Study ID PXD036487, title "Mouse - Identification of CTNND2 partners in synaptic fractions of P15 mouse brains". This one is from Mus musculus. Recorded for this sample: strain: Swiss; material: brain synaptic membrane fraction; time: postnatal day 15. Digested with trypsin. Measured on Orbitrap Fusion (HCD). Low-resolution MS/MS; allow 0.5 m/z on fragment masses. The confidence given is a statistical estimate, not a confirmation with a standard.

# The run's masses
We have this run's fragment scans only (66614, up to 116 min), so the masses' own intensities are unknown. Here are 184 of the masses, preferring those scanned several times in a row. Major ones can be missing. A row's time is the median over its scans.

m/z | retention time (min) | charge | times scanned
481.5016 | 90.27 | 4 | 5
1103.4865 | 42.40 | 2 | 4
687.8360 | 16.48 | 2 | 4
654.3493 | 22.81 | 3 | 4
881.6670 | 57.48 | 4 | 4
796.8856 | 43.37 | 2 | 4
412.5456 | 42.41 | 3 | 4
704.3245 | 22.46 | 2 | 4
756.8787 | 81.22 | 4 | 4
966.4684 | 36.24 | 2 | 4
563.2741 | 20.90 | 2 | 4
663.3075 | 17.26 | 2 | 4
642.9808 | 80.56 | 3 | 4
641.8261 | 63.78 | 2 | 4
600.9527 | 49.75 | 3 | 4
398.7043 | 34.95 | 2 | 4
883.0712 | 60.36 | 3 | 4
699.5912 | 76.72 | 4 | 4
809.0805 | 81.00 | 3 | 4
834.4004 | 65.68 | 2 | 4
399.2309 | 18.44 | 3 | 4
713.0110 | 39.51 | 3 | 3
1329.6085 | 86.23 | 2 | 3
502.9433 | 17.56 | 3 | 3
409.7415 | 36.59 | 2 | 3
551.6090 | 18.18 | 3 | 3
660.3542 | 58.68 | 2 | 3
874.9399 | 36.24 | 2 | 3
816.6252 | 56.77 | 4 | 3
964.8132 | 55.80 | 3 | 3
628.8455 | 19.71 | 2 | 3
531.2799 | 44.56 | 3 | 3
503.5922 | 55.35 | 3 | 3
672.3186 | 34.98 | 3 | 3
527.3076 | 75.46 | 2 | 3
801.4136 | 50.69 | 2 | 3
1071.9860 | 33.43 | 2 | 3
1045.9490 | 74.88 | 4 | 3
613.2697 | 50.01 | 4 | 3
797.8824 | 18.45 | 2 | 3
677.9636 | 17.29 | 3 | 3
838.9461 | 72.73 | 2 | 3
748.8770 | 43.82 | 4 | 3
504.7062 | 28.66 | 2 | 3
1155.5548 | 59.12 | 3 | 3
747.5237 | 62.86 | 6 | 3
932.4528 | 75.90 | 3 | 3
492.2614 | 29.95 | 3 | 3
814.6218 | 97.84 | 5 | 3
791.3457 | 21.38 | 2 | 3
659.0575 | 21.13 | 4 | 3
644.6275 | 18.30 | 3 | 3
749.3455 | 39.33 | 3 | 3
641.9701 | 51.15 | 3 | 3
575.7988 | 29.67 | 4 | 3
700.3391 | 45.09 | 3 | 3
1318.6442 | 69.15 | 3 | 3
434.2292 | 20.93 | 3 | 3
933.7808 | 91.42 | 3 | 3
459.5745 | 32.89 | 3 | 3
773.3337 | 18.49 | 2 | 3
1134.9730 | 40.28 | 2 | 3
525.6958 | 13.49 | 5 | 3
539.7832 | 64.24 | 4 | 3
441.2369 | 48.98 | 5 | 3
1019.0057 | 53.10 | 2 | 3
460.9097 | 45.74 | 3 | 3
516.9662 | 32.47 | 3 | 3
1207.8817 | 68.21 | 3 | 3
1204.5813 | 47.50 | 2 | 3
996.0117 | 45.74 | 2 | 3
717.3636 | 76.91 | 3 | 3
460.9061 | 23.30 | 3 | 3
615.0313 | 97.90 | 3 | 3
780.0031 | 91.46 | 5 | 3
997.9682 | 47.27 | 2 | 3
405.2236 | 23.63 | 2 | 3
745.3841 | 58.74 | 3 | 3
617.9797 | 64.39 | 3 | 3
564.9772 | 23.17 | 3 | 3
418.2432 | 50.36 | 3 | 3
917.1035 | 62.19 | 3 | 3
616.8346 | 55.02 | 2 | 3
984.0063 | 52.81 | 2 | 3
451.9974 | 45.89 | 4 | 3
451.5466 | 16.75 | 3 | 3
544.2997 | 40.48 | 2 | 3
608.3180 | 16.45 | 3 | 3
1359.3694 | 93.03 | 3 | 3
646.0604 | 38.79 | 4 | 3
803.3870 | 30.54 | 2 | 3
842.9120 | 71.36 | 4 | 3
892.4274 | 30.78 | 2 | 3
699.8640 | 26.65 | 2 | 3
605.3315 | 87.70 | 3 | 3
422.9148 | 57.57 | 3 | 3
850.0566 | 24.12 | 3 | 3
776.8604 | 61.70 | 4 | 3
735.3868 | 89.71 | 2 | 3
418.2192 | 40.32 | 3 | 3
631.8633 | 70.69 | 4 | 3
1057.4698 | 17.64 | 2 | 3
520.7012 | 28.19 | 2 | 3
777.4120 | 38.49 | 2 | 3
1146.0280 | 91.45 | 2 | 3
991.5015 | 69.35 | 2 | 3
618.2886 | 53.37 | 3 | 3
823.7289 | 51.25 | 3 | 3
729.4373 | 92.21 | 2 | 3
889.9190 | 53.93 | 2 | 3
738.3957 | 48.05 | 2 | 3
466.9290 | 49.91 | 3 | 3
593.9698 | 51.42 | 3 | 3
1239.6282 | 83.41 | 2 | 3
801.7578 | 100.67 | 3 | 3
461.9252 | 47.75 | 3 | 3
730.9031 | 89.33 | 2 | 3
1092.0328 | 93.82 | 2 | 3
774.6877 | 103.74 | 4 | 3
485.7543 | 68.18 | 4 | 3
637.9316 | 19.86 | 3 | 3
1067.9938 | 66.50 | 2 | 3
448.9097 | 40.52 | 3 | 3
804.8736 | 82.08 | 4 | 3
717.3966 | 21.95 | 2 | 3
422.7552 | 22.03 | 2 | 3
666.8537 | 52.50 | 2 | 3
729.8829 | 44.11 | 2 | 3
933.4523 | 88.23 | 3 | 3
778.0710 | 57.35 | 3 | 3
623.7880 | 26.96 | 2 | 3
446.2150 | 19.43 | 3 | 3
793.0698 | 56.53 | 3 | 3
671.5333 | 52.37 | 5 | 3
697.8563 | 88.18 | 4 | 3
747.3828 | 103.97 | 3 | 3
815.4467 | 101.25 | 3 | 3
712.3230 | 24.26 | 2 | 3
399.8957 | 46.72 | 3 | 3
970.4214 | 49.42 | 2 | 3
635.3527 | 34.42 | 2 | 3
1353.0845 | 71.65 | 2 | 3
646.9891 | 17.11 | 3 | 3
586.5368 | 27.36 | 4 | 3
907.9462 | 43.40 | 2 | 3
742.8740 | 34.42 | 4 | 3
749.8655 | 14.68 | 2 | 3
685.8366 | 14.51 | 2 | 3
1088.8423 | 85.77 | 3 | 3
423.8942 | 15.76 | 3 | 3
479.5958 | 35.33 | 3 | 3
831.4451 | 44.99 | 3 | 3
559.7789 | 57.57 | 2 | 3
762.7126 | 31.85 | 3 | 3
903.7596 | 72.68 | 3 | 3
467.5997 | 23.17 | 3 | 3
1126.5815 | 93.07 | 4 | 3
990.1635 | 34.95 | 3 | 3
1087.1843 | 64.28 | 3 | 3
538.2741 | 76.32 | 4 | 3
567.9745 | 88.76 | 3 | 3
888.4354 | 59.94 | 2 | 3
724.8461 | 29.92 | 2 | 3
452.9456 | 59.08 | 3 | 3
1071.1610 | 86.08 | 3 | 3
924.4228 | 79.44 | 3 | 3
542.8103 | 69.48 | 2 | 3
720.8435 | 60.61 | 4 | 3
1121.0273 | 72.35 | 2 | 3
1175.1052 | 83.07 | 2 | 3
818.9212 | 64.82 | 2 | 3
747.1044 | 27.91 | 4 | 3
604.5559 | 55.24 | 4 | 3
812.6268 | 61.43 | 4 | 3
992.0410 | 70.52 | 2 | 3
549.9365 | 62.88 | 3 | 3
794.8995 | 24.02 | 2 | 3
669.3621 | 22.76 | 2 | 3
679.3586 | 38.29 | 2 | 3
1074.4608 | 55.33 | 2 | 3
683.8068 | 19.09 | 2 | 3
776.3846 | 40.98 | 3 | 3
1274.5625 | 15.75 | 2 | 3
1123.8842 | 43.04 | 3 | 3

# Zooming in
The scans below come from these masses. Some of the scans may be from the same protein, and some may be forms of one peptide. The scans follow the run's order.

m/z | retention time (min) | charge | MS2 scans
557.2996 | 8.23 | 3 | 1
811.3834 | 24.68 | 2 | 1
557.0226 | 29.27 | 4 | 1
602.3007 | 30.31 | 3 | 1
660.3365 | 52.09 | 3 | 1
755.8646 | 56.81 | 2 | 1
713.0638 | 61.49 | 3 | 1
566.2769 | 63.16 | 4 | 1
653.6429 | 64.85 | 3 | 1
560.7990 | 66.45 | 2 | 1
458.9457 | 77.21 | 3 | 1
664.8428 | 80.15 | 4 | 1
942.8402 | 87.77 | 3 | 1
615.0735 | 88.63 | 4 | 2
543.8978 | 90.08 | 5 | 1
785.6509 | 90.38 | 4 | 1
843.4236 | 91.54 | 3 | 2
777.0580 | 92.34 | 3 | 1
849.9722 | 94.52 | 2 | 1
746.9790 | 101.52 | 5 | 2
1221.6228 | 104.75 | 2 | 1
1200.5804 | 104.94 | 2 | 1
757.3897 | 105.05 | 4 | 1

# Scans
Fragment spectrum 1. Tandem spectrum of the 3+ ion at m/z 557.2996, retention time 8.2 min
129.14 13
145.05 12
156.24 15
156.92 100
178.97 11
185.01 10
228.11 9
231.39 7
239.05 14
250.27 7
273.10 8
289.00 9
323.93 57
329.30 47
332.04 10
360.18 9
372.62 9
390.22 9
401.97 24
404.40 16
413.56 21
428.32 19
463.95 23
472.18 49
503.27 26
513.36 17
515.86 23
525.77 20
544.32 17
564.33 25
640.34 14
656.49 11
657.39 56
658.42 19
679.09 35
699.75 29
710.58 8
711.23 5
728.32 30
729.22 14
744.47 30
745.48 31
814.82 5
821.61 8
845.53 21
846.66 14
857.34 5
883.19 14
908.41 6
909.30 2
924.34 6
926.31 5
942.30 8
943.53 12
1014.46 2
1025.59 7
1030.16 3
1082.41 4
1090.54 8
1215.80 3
Suggested sequence: SGKSPSPSPTSPGSLRK
Certainty: almost certain, 99%
Explained peaks:
y1-H2O	129.14
b2	145.05
b3 or b6(2+)	273.10
y6(2+)	329.30
b4	360.18
b9-H2O(2+)	404.40
b9(2+)	413.56
b10(2+)	463.95
y9(2+)	472.18
y4	503.27
b6	544.32
y6-NH3	640.34
y6	657.39
y6+i	658.42
y14(2+)	699.75
b8	728.32
b8+i	729.22
y7	744.47
y8	845.53
y8+i	846.66
b10-H2O	908.41
b10-H2O+i	909.30

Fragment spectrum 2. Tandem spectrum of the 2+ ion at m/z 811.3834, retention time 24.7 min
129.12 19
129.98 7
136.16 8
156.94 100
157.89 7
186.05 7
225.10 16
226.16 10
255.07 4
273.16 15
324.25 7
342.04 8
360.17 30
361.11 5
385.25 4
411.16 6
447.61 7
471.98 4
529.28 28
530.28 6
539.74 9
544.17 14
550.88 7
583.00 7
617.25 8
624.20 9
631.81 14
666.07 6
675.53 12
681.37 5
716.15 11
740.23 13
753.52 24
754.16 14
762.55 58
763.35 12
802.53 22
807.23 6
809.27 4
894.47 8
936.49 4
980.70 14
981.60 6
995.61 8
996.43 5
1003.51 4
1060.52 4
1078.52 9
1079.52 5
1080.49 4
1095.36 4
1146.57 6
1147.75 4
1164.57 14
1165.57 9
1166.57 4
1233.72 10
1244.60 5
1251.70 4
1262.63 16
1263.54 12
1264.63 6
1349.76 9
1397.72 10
Suggested sequence: SGKSPSPSPTS[Phospho]PGSLR
Certainty: highly likely, 90%
Not ruled out: SGKSPSPSPT[Phospho]SPGSLR (less likely, 5%)
Positional isomers that this scan does not fully resolve.
Explained peaks (first sequence):
y1-H2O	156.94
b3-H2O	255.07
b3	273.16
b4-H2O	342.04
b4	360.17
b4+i	361.11
y8(2+)	447.61
y5	529.28
y5+i	530.28
y10(2+)	539.74
b6	544.17
y12-H3PO4(2+)	583.00
b7-NH3 or b13(2+)	624.20
y12(2+)	631.81
y13(2+) or b15-H3PO4(2+)	675.53
precursor-H3PO4(2+)	762.55
precursor-H2O(2+)	802.53
y8	894.47
b11-H3PO4	995.61
b11-H3PO4+i	996.43
y10-H2O	1060.52
y10	1078.52
y10+i	1079.52
y12-H3PO4	1164.57
y11	1165.57
y11+i	1166.57
y12-H2O	1244.60
y13-H3PO4	1251.70
y12	1262.63
y12+i	1263.54
b15-H3PO4 or y13	1349.76

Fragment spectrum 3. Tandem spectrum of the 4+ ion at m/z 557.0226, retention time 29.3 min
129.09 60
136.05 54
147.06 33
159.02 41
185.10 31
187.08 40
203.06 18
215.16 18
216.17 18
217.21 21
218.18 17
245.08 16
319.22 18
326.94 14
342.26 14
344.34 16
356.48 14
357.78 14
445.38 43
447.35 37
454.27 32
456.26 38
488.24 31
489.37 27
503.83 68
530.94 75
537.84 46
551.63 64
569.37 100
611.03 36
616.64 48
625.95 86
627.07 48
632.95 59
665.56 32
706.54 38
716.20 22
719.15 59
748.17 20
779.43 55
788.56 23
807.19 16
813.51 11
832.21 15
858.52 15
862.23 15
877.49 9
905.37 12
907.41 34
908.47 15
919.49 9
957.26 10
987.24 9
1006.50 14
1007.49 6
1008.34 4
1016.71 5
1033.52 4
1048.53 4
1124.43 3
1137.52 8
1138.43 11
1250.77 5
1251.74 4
Suggested sequence: QNSTTTGVSVIMVQGHEHGSR
Certainty: almost certain, 99%
Explained peaks:
a2	215.16
y2-NH3	245.08
y3	319.22
y8(2+)	454.27
y4	456.26
b10(2+)	488.24
y9(2+)	503.83
y10(2+)	569.37
y11(2+)	625.95
y18(3+)	632.95
y13(2+)	719.15
y7	779.43
b9-H2O	858.52
y8	907.41
y8+i	908.47
y9	1006.50
y9+i	1007.49
y10	1137.52
y11	1250.77
y11+i	1251.74

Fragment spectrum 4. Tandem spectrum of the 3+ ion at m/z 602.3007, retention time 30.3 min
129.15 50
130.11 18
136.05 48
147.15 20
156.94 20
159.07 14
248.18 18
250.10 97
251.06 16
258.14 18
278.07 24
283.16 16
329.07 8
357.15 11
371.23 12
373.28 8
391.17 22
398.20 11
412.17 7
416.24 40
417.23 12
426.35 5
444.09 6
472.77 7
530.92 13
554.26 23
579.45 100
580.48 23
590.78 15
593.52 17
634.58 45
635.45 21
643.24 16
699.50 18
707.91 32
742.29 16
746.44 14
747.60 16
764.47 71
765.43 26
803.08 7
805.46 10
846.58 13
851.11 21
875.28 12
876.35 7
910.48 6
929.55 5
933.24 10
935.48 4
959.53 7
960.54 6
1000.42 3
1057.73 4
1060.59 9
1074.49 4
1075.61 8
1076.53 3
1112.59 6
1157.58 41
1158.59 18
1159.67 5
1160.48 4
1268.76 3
Suggested sequence: NYLEQPGKECVQPATK
Certainty: almost certain, 99%
Explained peaks:
y1-H2O	129.15
immonium Y	136.05
y1	147.15
y2	248.18
a2	250.10
b2	278.07
b3	391.17
y4-H2O	398.20
y4	416.24
y4+i	417.23
y10(2+)	530.92
y11(2+)	579.45
y12(2+) or y6	643.24
y13(2+)	707.91
y7	746.44
y14(2+)	764.47
y8	875.28
y8+i	876.35
y10	1060.59
y11	1157.58
y11+i	1158.59

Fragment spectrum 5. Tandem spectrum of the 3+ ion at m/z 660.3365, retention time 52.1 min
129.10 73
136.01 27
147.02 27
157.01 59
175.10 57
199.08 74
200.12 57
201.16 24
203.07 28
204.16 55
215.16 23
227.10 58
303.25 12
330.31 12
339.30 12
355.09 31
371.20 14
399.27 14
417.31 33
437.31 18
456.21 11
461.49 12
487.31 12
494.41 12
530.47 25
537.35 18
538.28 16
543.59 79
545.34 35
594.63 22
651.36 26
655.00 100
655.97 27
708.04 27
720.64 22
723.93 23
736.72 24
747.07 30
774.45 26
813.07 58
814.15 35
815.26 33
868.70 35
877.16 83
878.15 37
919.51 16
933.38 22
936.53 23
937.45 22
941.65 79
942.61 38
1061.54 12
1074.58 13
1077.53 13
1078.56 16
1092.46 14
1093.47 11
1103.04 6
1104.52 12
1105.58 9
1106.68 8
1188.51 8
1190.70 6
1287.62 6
Suggested sequence: PEQSNDYRVVVFGAGGVGK
Certainty: almost certain, 99%
Explained peaks:
y1-H2O	129.10
immonium Y	136.01
y1	147.02
a2	199.08
y2	204.16
b2	227.10
y3	303.25
b3	355.09
y5-H2O	399.27
y5	417.31
y7	545.34
b10(2+)	594.63
y13(2+)	655.00
y9-NH3	774.45
y16(2+)	813.07
y17(2+)	877.16
y18(2+)	941.65
b10	1188.51
b11	1287.62

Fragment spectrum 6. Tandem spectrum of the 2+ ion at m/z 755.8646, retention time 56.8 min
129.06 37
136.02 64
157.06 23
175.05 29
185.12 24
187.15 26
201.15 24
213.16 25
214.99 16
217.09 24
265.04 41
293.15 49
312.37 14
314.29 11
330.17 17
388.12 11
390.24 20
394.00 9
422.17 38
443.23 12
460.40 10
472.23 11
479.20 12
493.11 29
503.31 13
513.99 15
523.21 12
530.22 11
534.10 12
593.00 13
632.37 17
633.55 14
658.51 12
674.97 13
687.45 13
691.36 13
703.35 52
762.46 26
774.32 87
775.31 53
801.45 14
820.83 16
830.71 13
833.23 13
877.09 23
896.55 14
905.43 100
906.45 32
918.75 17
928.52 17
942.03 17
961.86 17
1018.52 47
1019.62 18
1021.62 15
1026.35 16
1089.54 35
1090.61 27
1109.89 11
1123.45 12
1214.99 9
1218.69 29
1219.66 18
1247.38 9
Suggested sequence: YEEALMAAEISQR
Certainty: almost certain, 99%
Explained peaks:
y1-H2O	157.06
y1	175.05
a2	265.04
b2	293.15
y3	390.24
b3	422.17
b4	493.11
y4	503.31
y5	632.37
y6	703.35
y7	774.32
y7+i	775.31
y8	905.43
y8+i	906.45
y9	1018.52
y9+i	1019.62
y10	1089.54
y10+i	1090.61
y11	1218.69
y11+i	1219.66

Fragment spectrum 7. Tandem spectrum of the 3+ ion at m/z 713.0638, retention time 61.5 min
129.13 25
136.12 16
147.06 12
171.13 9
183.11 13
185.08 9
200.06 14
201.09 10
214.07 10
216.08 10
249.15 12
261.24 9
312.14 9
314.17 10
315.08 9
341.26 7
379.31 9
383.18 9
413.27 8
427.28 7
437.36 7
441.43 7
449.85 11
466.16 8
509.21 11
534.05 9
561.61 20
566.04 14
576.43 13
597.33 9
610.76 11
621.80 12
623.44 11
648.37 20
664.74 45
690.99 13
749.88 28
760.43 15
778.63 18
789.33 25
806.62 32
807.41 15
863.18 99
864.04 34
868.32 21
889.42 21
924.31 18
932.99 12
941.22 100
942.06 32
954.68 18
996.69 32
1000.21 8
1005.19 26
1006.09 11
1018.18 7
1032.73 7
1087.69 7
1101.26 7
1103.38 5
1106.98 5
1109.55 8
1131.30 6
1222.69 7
Suggested sequence: GAQGVILVYDVTRRDTFVK
Certainty: highly likely, 95%
Explained peaks:
b2 or y1-H2O	129.13
immonium Y	136.12
y1	147.06
b4	314.17
y6(2+)	383.18
b5	413.27
b6-NH3 or b10(2+)	509.21
y9(2+)	561.61
b18(3+)	664.74
y12(2+)	749.88
y13(2+)	806.62
y14(2+)	863.18
y16(2+)	941.22
y17(2+)	1005.19

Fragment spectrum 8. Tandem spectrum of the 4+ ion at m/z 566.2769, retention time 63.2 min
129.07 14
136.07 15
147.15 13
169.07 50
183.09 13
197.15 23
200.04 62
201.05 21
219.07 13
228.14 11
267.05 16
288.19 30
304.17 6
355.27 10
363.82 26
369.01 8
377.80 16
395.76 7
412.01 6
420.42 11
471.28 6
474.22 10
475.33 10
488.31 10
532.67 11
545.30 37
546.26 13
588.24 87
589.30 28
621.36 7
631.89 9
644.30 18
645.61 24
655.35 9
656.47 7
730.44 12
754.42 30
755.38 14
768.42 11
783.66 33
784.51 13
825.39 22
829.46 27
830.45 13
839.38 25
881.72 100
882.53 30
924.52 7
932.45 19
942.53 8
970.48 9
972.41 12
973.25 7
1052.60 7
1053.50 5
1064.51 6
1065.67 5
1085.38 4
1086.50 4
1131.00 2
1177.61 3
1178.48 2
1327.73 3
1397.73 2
Suggested sequence: FRYQDDFLLDESECRVVK
Certainty: almost certain, 99%
Explained peaks:
y1-H2O	129.07
immonium Y	136.07
y1	147.15
y2-H2O	228.14
b2	304.17
y9(2+)	532.67
b6	825.39
b14(2+)	881.72
y8-NH3	932.45
b7	972.41
b7+i	973.25
y9	1064.51
y9+i	1065.67
b8	1085.38
y10	1177.61
y10+i	1178.48

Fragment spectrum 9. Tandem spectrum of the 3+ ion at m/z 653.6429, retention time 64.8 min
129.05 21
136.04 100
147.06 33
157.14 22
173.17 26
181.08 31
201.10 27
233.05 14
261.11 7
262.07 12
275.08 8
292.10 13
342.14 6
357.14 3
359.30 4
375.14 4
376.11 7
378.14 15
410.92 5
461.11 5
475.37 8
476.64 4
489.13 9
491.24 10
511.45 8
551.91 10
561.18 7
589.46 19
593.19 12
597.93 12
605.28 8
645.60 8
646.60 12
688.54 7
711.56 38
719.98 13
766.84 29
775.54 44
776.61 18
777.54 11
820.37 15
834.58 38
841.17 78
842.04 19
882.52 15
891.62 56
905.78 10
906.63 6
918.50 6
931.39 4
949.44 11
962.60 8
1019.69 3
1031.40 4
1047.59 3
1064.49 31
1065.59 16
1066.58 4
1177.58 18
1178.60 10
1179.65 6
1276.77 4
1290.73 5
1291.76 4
Compared with scan 8, the neutral mass is about 303.17 Da lighter. Shared peaks include that scan's y1, y9 and y10.
Suggested sequence: YQDDFLLDESECRVVK
Certainty: almost certain, 99%
Explained peaks:
y1-H2O	129.05
immonium Y	136.04
y1	147.06
y3(2+)	173.17
b2-NH3	275.08
b2	292.10
y7(2+)	410.92
y8(2+)	475.37
b9-H2O(2+)	561.18
y10(2+)	589.46
y7	820.37
y14(2+)	834.58
y8-H2O	931.39
y8	949.44
y9	1064.49
y9+i	1065.59
y10	1177.58
y10+i	1178.60
y11	1290.73
y11+i	1291.76

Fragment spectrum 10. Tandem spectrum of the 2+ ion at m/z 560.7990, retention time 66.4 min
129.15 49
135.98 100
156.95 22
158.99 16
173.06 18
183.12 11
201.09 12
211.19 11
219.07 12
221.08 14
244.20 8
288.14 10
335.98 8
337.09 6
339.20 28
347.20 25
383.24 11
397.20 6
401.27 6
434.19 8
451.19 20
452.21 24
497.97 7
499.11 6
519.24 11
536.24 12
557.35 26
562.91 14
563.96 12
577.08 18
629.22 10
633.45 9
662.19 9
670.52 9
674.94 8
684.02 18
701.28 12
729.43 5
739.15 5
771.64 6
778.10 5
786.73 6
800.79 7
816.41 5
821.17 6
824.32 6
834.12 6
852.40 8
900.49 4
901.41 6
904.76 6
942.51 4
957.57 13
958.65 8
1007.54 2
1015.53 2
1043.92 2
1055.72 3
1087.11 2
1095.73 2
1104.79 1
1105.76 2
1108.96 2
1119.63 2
Suggested sequence: YGDDLPIKLS
Certainty: almost certain, 99%
Explained peaks:
y2-H2O	201.09
y2	219.07
b2	221.08
b3 or y6(2+)	335.98
y3	347.20
b4	451.19
a5	536.24
y5	557.35
y6	670.52
y8	900.49
y9	957.57
y9+i	958.65
b9	1015.53

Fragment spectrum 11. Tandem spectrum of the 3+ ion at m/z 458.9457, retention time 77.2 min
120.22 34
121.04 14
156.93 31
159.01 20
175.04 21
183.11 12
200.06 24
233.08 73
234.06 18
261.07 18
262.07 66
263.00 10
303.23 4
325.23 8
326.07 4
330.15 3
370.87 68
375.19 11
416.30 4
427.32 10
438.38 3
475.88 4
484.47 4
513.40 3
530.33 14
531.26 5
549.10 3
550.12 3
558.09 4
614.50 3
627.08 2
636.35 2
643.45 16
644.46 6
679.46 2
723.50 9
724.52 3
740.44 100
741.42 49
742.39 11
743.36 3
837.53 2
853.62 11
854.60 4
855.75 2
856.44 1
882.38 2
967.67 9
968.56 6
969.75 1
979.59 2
Suggested sequence: FLFNLPLNIKR
Certainty: almost certain, 99%
Explained peaks:
immonium F	120.22
y1-H2O	156.93
y1	175.04
a2	233.08
b2	261.07
y2	303.23
y6(2+)	370.87
y3	416.30
y7(2+)	427.32
y8(2+)	484.47
y4-NH3	513.40
y4	530.33
y4+i	531.26
y9(2+)	558.09
y10(2+)	614.50
y5	643.45
y5+i	644.46
y6-NH3	723.50
y6-NH3+i	724.52
y6	740.44
y6+i	741.42
y7	853.62
y7+i	854.60
y8	967.67
y8+i	968.56

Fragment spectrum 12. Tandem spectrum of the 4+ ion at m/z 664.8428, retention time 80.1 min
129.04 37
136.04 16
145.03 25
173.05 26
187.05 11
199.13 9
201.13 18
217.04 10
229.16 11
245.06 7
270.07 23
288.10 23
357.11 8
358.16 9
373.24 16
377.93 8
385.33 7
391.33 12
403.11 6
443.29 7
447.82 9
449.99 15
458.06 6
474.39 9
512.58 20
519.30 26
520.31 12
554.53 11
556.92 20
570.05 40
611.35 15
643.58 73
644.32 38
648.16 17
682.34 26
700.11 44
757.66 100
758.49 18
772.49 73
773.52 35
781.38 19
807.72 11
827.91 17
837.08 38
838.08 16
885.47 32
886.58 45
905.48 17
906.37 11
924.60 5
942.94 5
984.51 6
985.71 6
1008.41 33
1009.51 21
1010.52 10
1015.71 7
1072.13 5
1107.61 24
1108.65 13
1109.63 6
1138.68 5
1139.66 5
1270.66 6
Suggested sequence: KISSLDQLVEGESYVCGSIEPFKK
Certainty: highly likely, 90%
Explained peaks:
y1-H2O	129.04
immonium Y	136.04
b8(2+)	443.29
y4	519.30
y4+i	520.31
y10(2+)	554.53
b6	644.32
y14(2+)	772.49
y15-H2O(2+)	827.91
y15(2+)	837.08
b8	885.47
y16(2+)	886.58
y8	905.48
y8+i	906.37
y17(2+)	942.94
b9	984.51
y9	1008.41
y9+i	1009.51
y10	1107.61
y10+i	1108.65
y11	1270.66

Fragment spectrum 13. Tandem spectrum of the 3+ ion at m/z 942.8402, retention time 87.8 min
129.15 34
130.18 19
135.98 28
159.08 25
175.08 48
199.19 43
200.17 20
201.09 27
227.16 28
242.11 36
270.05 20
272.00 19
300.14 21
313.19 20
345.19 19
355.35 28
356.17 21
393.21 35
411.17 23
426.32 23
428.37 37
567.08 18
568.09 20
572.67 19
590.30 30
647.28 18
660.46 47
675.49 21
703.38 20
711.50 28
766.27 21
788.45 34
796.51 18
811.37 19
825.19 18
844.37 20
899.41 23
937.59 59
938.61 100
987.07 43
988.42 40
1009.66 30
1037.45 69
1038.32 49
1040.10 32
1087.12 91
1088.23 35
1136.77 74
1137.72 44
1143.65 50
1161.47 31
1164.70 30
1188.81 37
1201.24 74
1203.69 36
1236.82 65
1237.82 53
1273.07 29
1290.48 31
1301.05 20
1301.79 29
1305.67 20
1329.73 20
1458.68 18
Suggested sequence: ILQAEVVTVSQEAEWNQIQPFLKR
Certainty: almost certain, 99%
Explained peaks:
immonium W	159.08
y1	175.08
a2	199.19
b2	227.16
b3	355.35
b4	426.32
y5	660.46
y6	788.45
b16(2+) or y23-H2O(3+)	899.41
y15(2+)	937.59
y16(2+)	987.07
y17(2+)	1037.45
y18(2+)	1087.12
y19(2+)	1136.77
y9	1143.65
y20(2+)	1201.24
y21(2+)	1236.82
y22(2+)	1301.05
y10	1329.73
y11	1458.68

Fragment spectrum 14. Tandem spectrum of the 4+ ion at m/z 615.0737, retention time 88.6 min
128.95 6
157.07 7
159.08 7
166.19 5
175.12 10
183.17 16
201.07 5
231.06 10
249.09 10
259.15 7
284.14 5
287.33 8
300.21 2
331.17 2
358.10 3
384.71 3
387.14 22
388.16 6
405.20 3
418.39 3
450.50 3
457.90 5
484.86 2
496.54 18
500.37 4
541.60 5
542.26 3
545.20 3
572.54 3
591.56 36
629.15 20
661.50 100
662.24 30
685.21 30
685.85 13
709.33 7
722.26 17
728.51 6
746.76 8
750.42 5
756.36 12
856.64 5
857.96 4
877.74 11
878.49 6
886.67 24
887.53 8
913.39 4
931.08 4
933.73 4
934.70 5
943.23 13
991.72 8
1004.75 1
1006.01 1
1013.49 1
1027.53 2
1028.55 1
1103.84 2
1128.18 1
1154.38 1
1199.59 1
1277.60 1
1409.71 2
Suggested sequence: EFQAPIGSEEGLRLLEDLERR
Certainty: almost certain, 99%
Explained peaks:
y1-H2O	157.07
y2(2+)	166.19
y1	175.12
y3(2+)	231.06
a2	249.09
b2-H2O	259.15
y2	331.17
b3-H2O	387.14
b3	405.20
y12(3+)	500.37
y14(3+)	572.54
y15(3+)	591.56
y16(3+)	629.15
y17(3+)	661.50
y11(2+)	685.85
y14(2+)	857.96
y15-H2O(2+)	877.74
y15(2+)	886.67
y7-NH3	913.39
y16(2+) or b17(2+)	943.23
y17(2+)	991.72
y9	1199.59

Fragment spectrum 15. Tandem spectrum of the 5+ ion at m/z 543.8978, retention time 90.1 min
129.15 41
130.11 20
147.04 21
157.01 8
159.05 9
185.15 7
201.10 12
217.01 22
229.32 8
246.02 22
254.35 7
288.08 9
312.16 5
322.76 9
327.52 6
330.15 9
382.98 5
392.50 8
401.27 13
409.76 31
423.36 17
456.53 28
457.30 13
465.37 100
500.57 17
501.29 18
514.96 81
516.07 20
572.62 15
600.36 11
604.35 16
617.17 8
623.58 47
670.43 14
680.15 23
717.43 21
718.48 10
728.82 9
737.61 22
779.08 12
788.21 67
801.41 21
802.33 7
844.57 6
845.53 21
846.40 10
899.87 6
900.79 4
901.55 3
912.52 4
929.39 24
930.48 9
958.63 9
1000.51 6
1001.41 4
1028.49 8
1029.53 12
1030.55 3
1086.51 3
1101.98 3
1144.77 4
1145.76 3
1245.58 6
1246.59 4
Suggested sequence: KTAHSFEQVLTDITDAIKLDSGVVK
Certainty: almost certain, 99%
Explained peaks:
y1-H2O	129.15
y1	147.04
b7(2+)	401.27
y8(2+)	423.36
b8(2+)	465.37
b9(2+)	514.96
y6	604.35
y12(2+)	623.58
b12-H2O(2+)	670.43
y13(2+)	680.15
y7	717.43
y7+i	718.48
y14(2+)	737.61
y15-H2O(2+)	779.08
y15(2+)	788.21
b7	801.41
b7+i	802.33
y16(2+)	844.57
y8	845.53
y8+i	846.40
b8-NH3	912.52
b8	929.39
b8+i	930.48
y9	958.63
b9	1028.49
y10	1029.53
y10+i	1030.55
y11	1144.77
y11+i	1145.76
y12	1245.58
y12+i	1246.59

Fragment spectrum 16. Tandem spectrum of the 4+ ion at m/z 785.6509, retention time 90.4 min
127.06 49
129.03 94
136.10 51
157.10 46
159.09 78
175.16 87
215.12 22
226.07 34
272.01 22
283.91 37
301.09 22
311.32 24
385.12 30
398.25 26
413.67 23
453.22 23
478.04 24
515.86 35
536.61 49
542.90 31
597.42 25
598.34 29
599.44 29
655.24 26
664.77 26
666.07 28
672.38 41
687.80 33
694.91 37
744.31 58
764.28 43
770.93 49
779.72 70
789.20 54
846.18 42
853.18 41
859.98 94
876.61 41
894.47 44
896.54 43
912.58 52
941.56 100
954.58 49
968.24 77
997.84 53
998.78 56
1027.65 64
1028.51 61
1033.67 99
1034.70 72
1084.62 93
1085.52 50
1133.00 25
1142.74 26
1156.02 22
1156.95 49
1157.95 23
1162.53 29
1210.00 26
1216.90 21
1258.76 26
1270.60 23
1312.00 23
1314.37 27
Suggested sequence: AGPLAGGVTTFVALYDYESRTETDLSFKK isolated at M+3
Certainty: highly likely, 85%
Explained peaks:
b2	129.03
immonium Y	136.10
b3	226.07
y16(3+)	666.07
y14(2+)	859.98
y15(2+)	941.56
y16(2+) or b28(3+)	997.84
y17(2+)	1033.67
b13	1142.74
y19(2+)	1156.95

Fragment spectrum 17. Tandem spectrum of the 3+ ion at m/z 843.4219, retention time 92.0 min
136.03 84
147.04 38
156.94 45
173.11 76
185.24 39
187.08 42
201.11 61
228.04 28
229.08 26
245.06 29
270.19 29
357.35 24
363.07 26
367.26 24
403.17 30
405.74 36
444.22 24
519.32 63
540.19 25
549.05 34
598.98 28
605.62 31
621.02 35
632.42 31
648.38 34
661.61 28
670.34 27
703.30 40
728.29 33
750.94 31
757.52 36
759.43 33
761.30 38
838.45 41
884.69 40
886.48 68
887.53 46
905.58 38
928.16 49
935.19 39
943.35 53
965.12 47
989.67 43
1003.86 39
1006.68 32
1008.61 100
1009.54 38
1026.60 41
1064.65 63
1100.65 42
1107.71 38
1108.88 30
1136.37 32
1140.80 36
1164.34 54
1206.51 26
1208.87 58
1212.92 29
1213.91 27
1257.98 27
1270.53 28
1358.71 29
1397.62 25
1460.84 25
Against scan 12, this peptide measures about 128.10 Da lighter. Recurring here: that scan's y4, y8, y9, y10, y11, y16(2+) and y17(2+). Shifted by that mass: that scan's b8 to 757.52 (b7 here).
Suggested sequence: ISSLDQLVEGESYVCGSIEPFKK
Certainty: almost certain, 99%
Explained peaks:
immonium Y	136.03
y1	147.04
a2	173.11
b2	201.11
b3-H2O	270.19
y4	519.32
b12-H2O(2+)	621.02
y5	648.38
y12-H2O(2+)	670.34
b7	757.52
y6 or b14(2+)	761.30
b17(2+)	884.69
y16(2+)	886.48
y8	905.58
y17(2+)	943.35
y9	1008.61
y9+i	1009.54
y19(2+)	1064.65
y10	1107.71
y10+i	1108.88
y21(2+)	1164.34
y11	1270.53

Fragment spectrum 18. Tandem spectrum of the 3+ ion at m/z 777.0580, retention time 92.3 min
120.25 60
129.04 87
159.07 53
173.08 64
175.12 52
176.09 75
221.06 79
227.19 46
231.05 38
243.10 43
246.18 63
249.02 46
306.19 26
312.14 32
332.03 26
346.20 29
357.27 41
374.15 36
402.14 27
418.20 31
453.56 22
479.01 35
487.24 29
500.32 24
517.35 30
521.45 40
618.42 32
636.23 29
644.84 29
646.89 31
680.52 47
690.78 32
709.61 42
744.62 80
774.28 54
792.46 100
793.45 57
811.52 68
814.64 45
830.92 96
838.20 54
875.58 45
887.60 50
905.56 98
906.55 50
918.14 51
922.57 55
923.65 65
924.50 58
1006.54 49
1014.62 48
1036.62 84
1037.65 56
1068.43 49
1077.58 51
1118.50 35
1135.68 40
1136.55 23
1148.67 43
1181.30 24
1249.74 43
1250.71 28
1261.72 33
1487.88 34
Suggested sequence: FTDDTFDPELAATIGVDFKVK
Certainty: almost certain, 99%
Explained peaks:
immonium F	120.25
y1-H2O	129.04
a2	221.06
y2	246.18
b2	249.02
b3-H2O	346.20
y3	374.15
y8(2+)	453.56
b4	479.01
y4	521.45
y5	636.23
y14(2+)	744.62
y7	792.46
y7+i	793.45
y16(2+)	875.58
y8	905.56
y8+i	906.55
y9	1006.54
b9	1068.43
y10	1077.58
y11	1148.67
b10	1181.30
y12	1261.72
y14	1487.88

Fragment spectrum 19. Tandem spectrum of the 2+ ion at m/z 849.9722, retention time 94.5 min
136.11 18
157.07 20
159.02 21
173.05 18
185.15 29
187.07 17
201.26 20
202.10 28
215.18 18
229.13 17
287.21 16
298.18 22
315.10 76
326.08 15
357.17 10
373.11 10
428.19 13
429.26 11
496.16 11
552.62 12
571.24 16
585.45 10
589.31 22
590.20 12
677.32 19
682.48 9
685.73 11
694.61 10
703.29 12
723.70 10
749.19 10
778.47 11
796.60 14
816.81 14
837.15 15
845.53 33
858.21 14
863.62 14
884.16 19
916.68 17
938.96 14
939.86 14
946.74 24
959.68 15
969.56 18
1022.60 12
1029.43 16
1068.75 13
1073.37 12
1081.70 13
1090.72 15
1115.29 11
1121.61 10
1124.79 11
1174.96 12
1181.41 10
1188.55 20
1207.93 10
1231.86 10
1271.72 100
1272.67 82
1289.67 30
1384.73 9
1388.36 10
Suggested sequence: NSLLPDIVAVVQSSRT
Certainty: highly likely, 90%
Explained peaks:
b2-NH3	185.15
b2	202.10
a3	287.21
b3-NH3	298.18
b3	315.10
b4	428.19
y6	677.32
b10	1022.60
b11	1121.61
y12	1271.72
y12+i	1272.67
y13	1384.73

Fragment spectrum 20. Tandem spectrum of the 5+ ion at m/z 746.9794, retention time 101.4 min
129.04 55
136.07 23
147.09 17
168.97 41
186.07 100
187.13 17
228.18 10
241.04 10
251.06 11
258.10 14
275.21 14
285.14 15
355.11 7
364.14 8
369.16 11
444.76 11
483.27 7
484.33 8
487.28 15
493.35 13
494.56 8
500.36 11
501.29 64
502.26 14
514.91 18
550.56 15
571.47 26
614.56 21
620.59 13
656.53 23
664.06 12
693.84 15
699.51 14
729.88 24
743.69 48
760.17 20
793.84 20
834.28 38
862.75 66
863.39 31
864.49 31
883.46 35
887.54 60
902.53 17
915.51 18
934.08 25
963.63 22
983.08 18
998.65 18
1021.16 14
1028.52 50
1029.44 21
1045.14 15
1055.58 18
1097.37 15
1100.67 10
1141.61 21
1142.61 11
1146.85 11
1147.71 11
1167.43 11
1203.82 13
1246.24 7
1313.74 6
Suggested sequence: GQVLFDRVCEHLNLLEKDYFGLLFQDHPEQK
Certainty: highly likely, 90%
Explained peaks:
y1-H2O	129.04
immonium Y	136.07
y1	147.09
b2	186.07
y2-NH3	258.10
y2	275.21
b3	285.14
y4-H2O	483.27
y4-NH3	484.33
y4	501.29
y4+i	502.26
y8(2+)	514.91
y9(2+)	571.47
y11(2+)	656.53
b12(2+)	699.51
y12(2+)	729.88
precursor-H2O(5+)	743.69
a8	887.54
b8	915.51
b16(2+)	934.08
y8	1028.52
y8+i	1029.44
b18(2+)	1055.58
y9	1141.61
y9+i	1142.61
y19(2+)	1167.43

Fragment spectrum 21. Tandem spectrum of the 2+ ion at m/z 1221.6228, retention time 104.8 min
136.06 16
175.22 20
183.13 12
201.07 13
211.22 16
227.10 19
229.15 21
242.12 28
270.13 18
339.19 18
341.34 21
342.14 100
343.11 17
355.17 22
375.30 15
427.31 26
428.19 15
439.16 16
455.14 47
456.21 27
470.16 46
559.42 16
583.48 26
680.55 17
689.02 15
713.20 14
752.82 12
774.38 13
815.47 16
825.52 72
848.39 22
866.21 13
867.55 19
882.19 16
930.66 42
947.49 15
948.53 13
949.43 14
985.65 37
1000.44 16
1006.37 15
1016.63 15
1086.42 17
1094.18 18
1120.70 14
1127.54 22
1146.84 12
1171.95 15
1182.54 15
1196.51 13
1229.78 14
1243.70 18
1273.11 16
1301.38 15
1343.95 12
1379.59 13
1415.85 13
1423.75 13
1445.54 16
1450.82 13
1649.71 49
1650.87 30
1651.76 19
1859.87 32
Suggested sequence: LDIIQPLPETCEEISSDALTVR
Certainty: almost certain, 99%
Explained peaks:
y1	175.22
a2	201.07
b2	229.15
b3	342.14
y3	375.30
a4	427.31
b4	455.14
y5	559.42
y15(2+)	825.52
y8	848.39
y16(2+)	882.19
y17(2+)	930.66
y18-H2O(2+)	985.65
b10	1120.70
y13	1423.75
y15	1649.71
y15+i	1650.87
y17	1859.87

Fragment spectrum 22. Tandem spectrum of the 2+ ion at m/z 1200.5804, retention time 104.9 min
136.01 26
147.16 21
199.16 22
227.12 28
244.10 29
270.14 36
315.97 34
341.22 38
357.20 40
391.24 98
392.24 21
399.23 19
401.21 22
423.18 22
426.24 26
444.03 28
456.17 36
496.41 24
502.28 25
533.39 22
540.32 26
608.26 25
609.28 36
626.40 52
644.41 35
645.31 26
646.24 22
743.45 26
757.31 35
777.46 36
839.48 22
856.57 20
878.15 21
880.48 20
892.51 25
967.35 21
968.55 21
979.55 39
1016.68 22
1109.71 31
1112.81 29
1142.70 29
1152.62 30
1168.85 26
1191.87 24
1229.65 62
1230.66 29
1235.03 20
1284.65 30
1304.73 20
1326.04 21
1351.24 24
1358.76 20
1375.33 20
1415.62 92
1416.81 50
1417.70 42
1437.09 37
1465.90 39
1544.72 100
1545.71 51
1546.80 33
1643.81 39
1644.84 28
Compared with scan 17, this peptide measures about 128.10 Da lighter. Shared peaks include scan 17's b7 and y1. Shifted by that mass: scan 17's y4 to 391.24 (y3 here), y8 to 777.46 (y7 here), y9 to 880.48 (y8 here), y10 to 979.55 (y9 here), y11 to 1142.70 (y10 here).
Suggested sequence: ISSLDQLVEGESYVCGSIEPFK
Certainty: almost certain, 99%
Explained peaks:
immonium Y	136.01
y1	147.16
b3-H2O	270.14
y3	391.24
y3+i	392.24
b4	401.21
y4-H2O	502.28
b6-H2O	626.40
b6	644.41
b7	757.31
y7	777.46
b8-NH3	839.48
b8	856.57
y8	880.48
y9	979.55
y10	1142.70
precursor-H2O(2+)	1191.87
y11	1229.65
y11+i	1230.66
y12	1358.76
y13	1415.62
y13+i	1416.81
y14	1544.72
y14+i	1545.71
y15	1643.81
y15+i	1644.84

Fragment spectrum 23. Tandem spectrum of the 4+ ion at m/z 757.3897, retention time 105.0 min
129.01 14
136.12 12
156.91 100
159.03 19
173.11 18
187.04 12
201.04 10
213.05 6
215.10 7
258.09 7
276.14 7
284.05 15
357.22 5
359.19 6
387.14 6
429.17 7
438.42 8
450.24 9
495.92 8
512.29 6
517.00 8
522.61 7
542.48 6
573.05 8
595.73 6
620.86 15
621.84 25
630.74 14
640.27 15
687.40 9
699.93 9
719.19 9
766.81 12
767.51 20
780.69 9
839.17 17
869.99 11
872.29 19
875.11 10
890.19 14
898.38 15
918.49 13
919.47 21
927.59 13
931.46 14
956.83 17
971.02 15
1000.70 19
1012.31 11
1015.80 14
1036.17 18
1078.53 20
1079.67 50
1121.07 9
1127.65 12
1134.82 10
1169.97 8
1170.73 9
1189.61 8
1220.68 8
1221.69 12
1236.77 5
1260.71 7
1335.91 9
Suggested sequence: VGEATETALTCLVEKMNVFDTELKGLSK
Certainty: highly likely, 90%
Explained peaks:
a2 or y1-H2O	129.01
b2	156.91
a3	258.09
b4	357.22
y4-NH3	387.14
y8(2+)	438.42
y9(2+)	495.92
y19(3+)	719.19
y21(3+)	780.69
b16(2+)	839.17
y15(2+)	869.99
b9	872.29
y16(2+)	919.47
y19(2+)	1078.53
y20(2+)	1134.82
y21(2+)	1169.97
b12	1189.61
y22(2+)	1220.68
y11	1236.77
a13	1260.71
y24(2+)	1335.91

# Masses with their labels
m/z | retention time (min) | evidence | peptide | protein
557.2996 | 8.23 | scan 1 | SGKSPSPSPTSPGSLRK | Dclk1
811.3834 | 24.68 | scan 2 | SGKSPSPSPTS[Phospho]PGSLR (site uncertain) | Dclk1
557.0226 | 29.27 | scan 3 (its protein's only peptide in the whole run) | QNSTTTGVSVIMVQGHEHGSR | Dclk2 (rests on one peptide)
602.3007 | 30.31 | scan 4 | NYLEQPGKECVQPATK | Atp2a2
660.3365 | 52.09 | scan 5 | PEQSNDYRVVVFGAGGVGK | Diras1
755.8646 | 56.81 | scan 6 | YEEALMAAEISQR | Vps41
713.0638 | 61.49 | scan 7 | GAQGVILVYDVTRRDTFVK | Rab18
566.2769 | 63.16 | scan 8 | FRYQDDFLLDESECRVVK | Dclk1
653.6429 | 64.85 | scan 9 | YQDDFLLDESECRVVK | Dclk1
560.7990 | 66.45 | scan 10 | YGDDLPIKLS | Exd2
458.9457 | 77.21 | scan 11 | FLFNLPLNIKR | Exoc2
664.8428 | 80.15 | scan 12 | KISSLDQLVEGESYVCGSIEPFKK | Dclk1
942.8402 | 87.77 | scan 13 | ILQAEVVTVSQEAEWNQIQPFLKR | Exd2
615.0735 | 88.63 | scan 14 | EFQAPIGSEEGLRLLEDLERR | Exd2
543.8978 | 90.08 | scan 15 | KTAHSFEQVLTDITDAIKLDSGVVK | Dclk1
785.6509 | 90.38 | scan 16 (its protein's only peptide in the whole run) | AGPLAGGVTTFVALYDYESRTETDLSFKK isolated at M+3 | Src (rests on one peptide)
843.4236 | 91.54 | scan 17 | ISSLDQLVEGESYVCGSIEPFKK | Dclk1
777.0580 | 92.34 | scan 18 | FTDDTFDPELAATIGVDFKVK | Rab18
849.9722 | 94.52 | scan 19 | NSLLPDIVAVVQSSRT | Ntpcr
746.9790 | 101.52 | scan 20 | GQVLFDRVCEHLNLLEKDYFGLLFQDHPEQK | Epb41l2
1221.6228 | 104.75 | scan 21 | LDIIQPLPETCEEISSDALTVR | Vps41
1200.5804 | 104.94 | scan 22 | ISSLDQLVEGESYVCGSIEPFK | Dclk1
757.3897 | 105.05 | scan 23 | VGEATETALTCLVEKMNVFDTELKGLSK | Atp2a2

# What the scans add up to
- Scans 1, 2, 8, 9, 12, 15, 17 and 22: 8 peptides of Serine/threonine-protein kinase DCLK1 (Dclk1, Q9JLM8). These scans cover residues 116-139, 208-232, 263-280 and 327-343 of its 756 residues.
- Scans 4 and 23: 2 peptides of Sarcoplasmic/endoplasmic reticulum calcium ATPase 2 (Atp2a2, O55143). These scans cover residues 437-464 and 989-1004 of its 1044 residues.
- Scans 6 and 21: 2 peptides of Vacuolar protein sorting-associated protein 41 homolog (Vps41, Q5KU39). These scans cover residues 303-324 and 374-386 of its 853 residues.
- Scans 7 and 18: 2 peptides of Ras-related protein Rab-18 (Rab18, P35293). These scans cover residues 28-48 and 80-98 of its 206 residues.
- Scans 10, 13 and 14: 3 peptides of Exonuclease 3'-5' domain-containing protein 2 (Exd2, Q8VEG4). These scans cover residues 103-126, 509-529 and 641-650 of its 650 residues.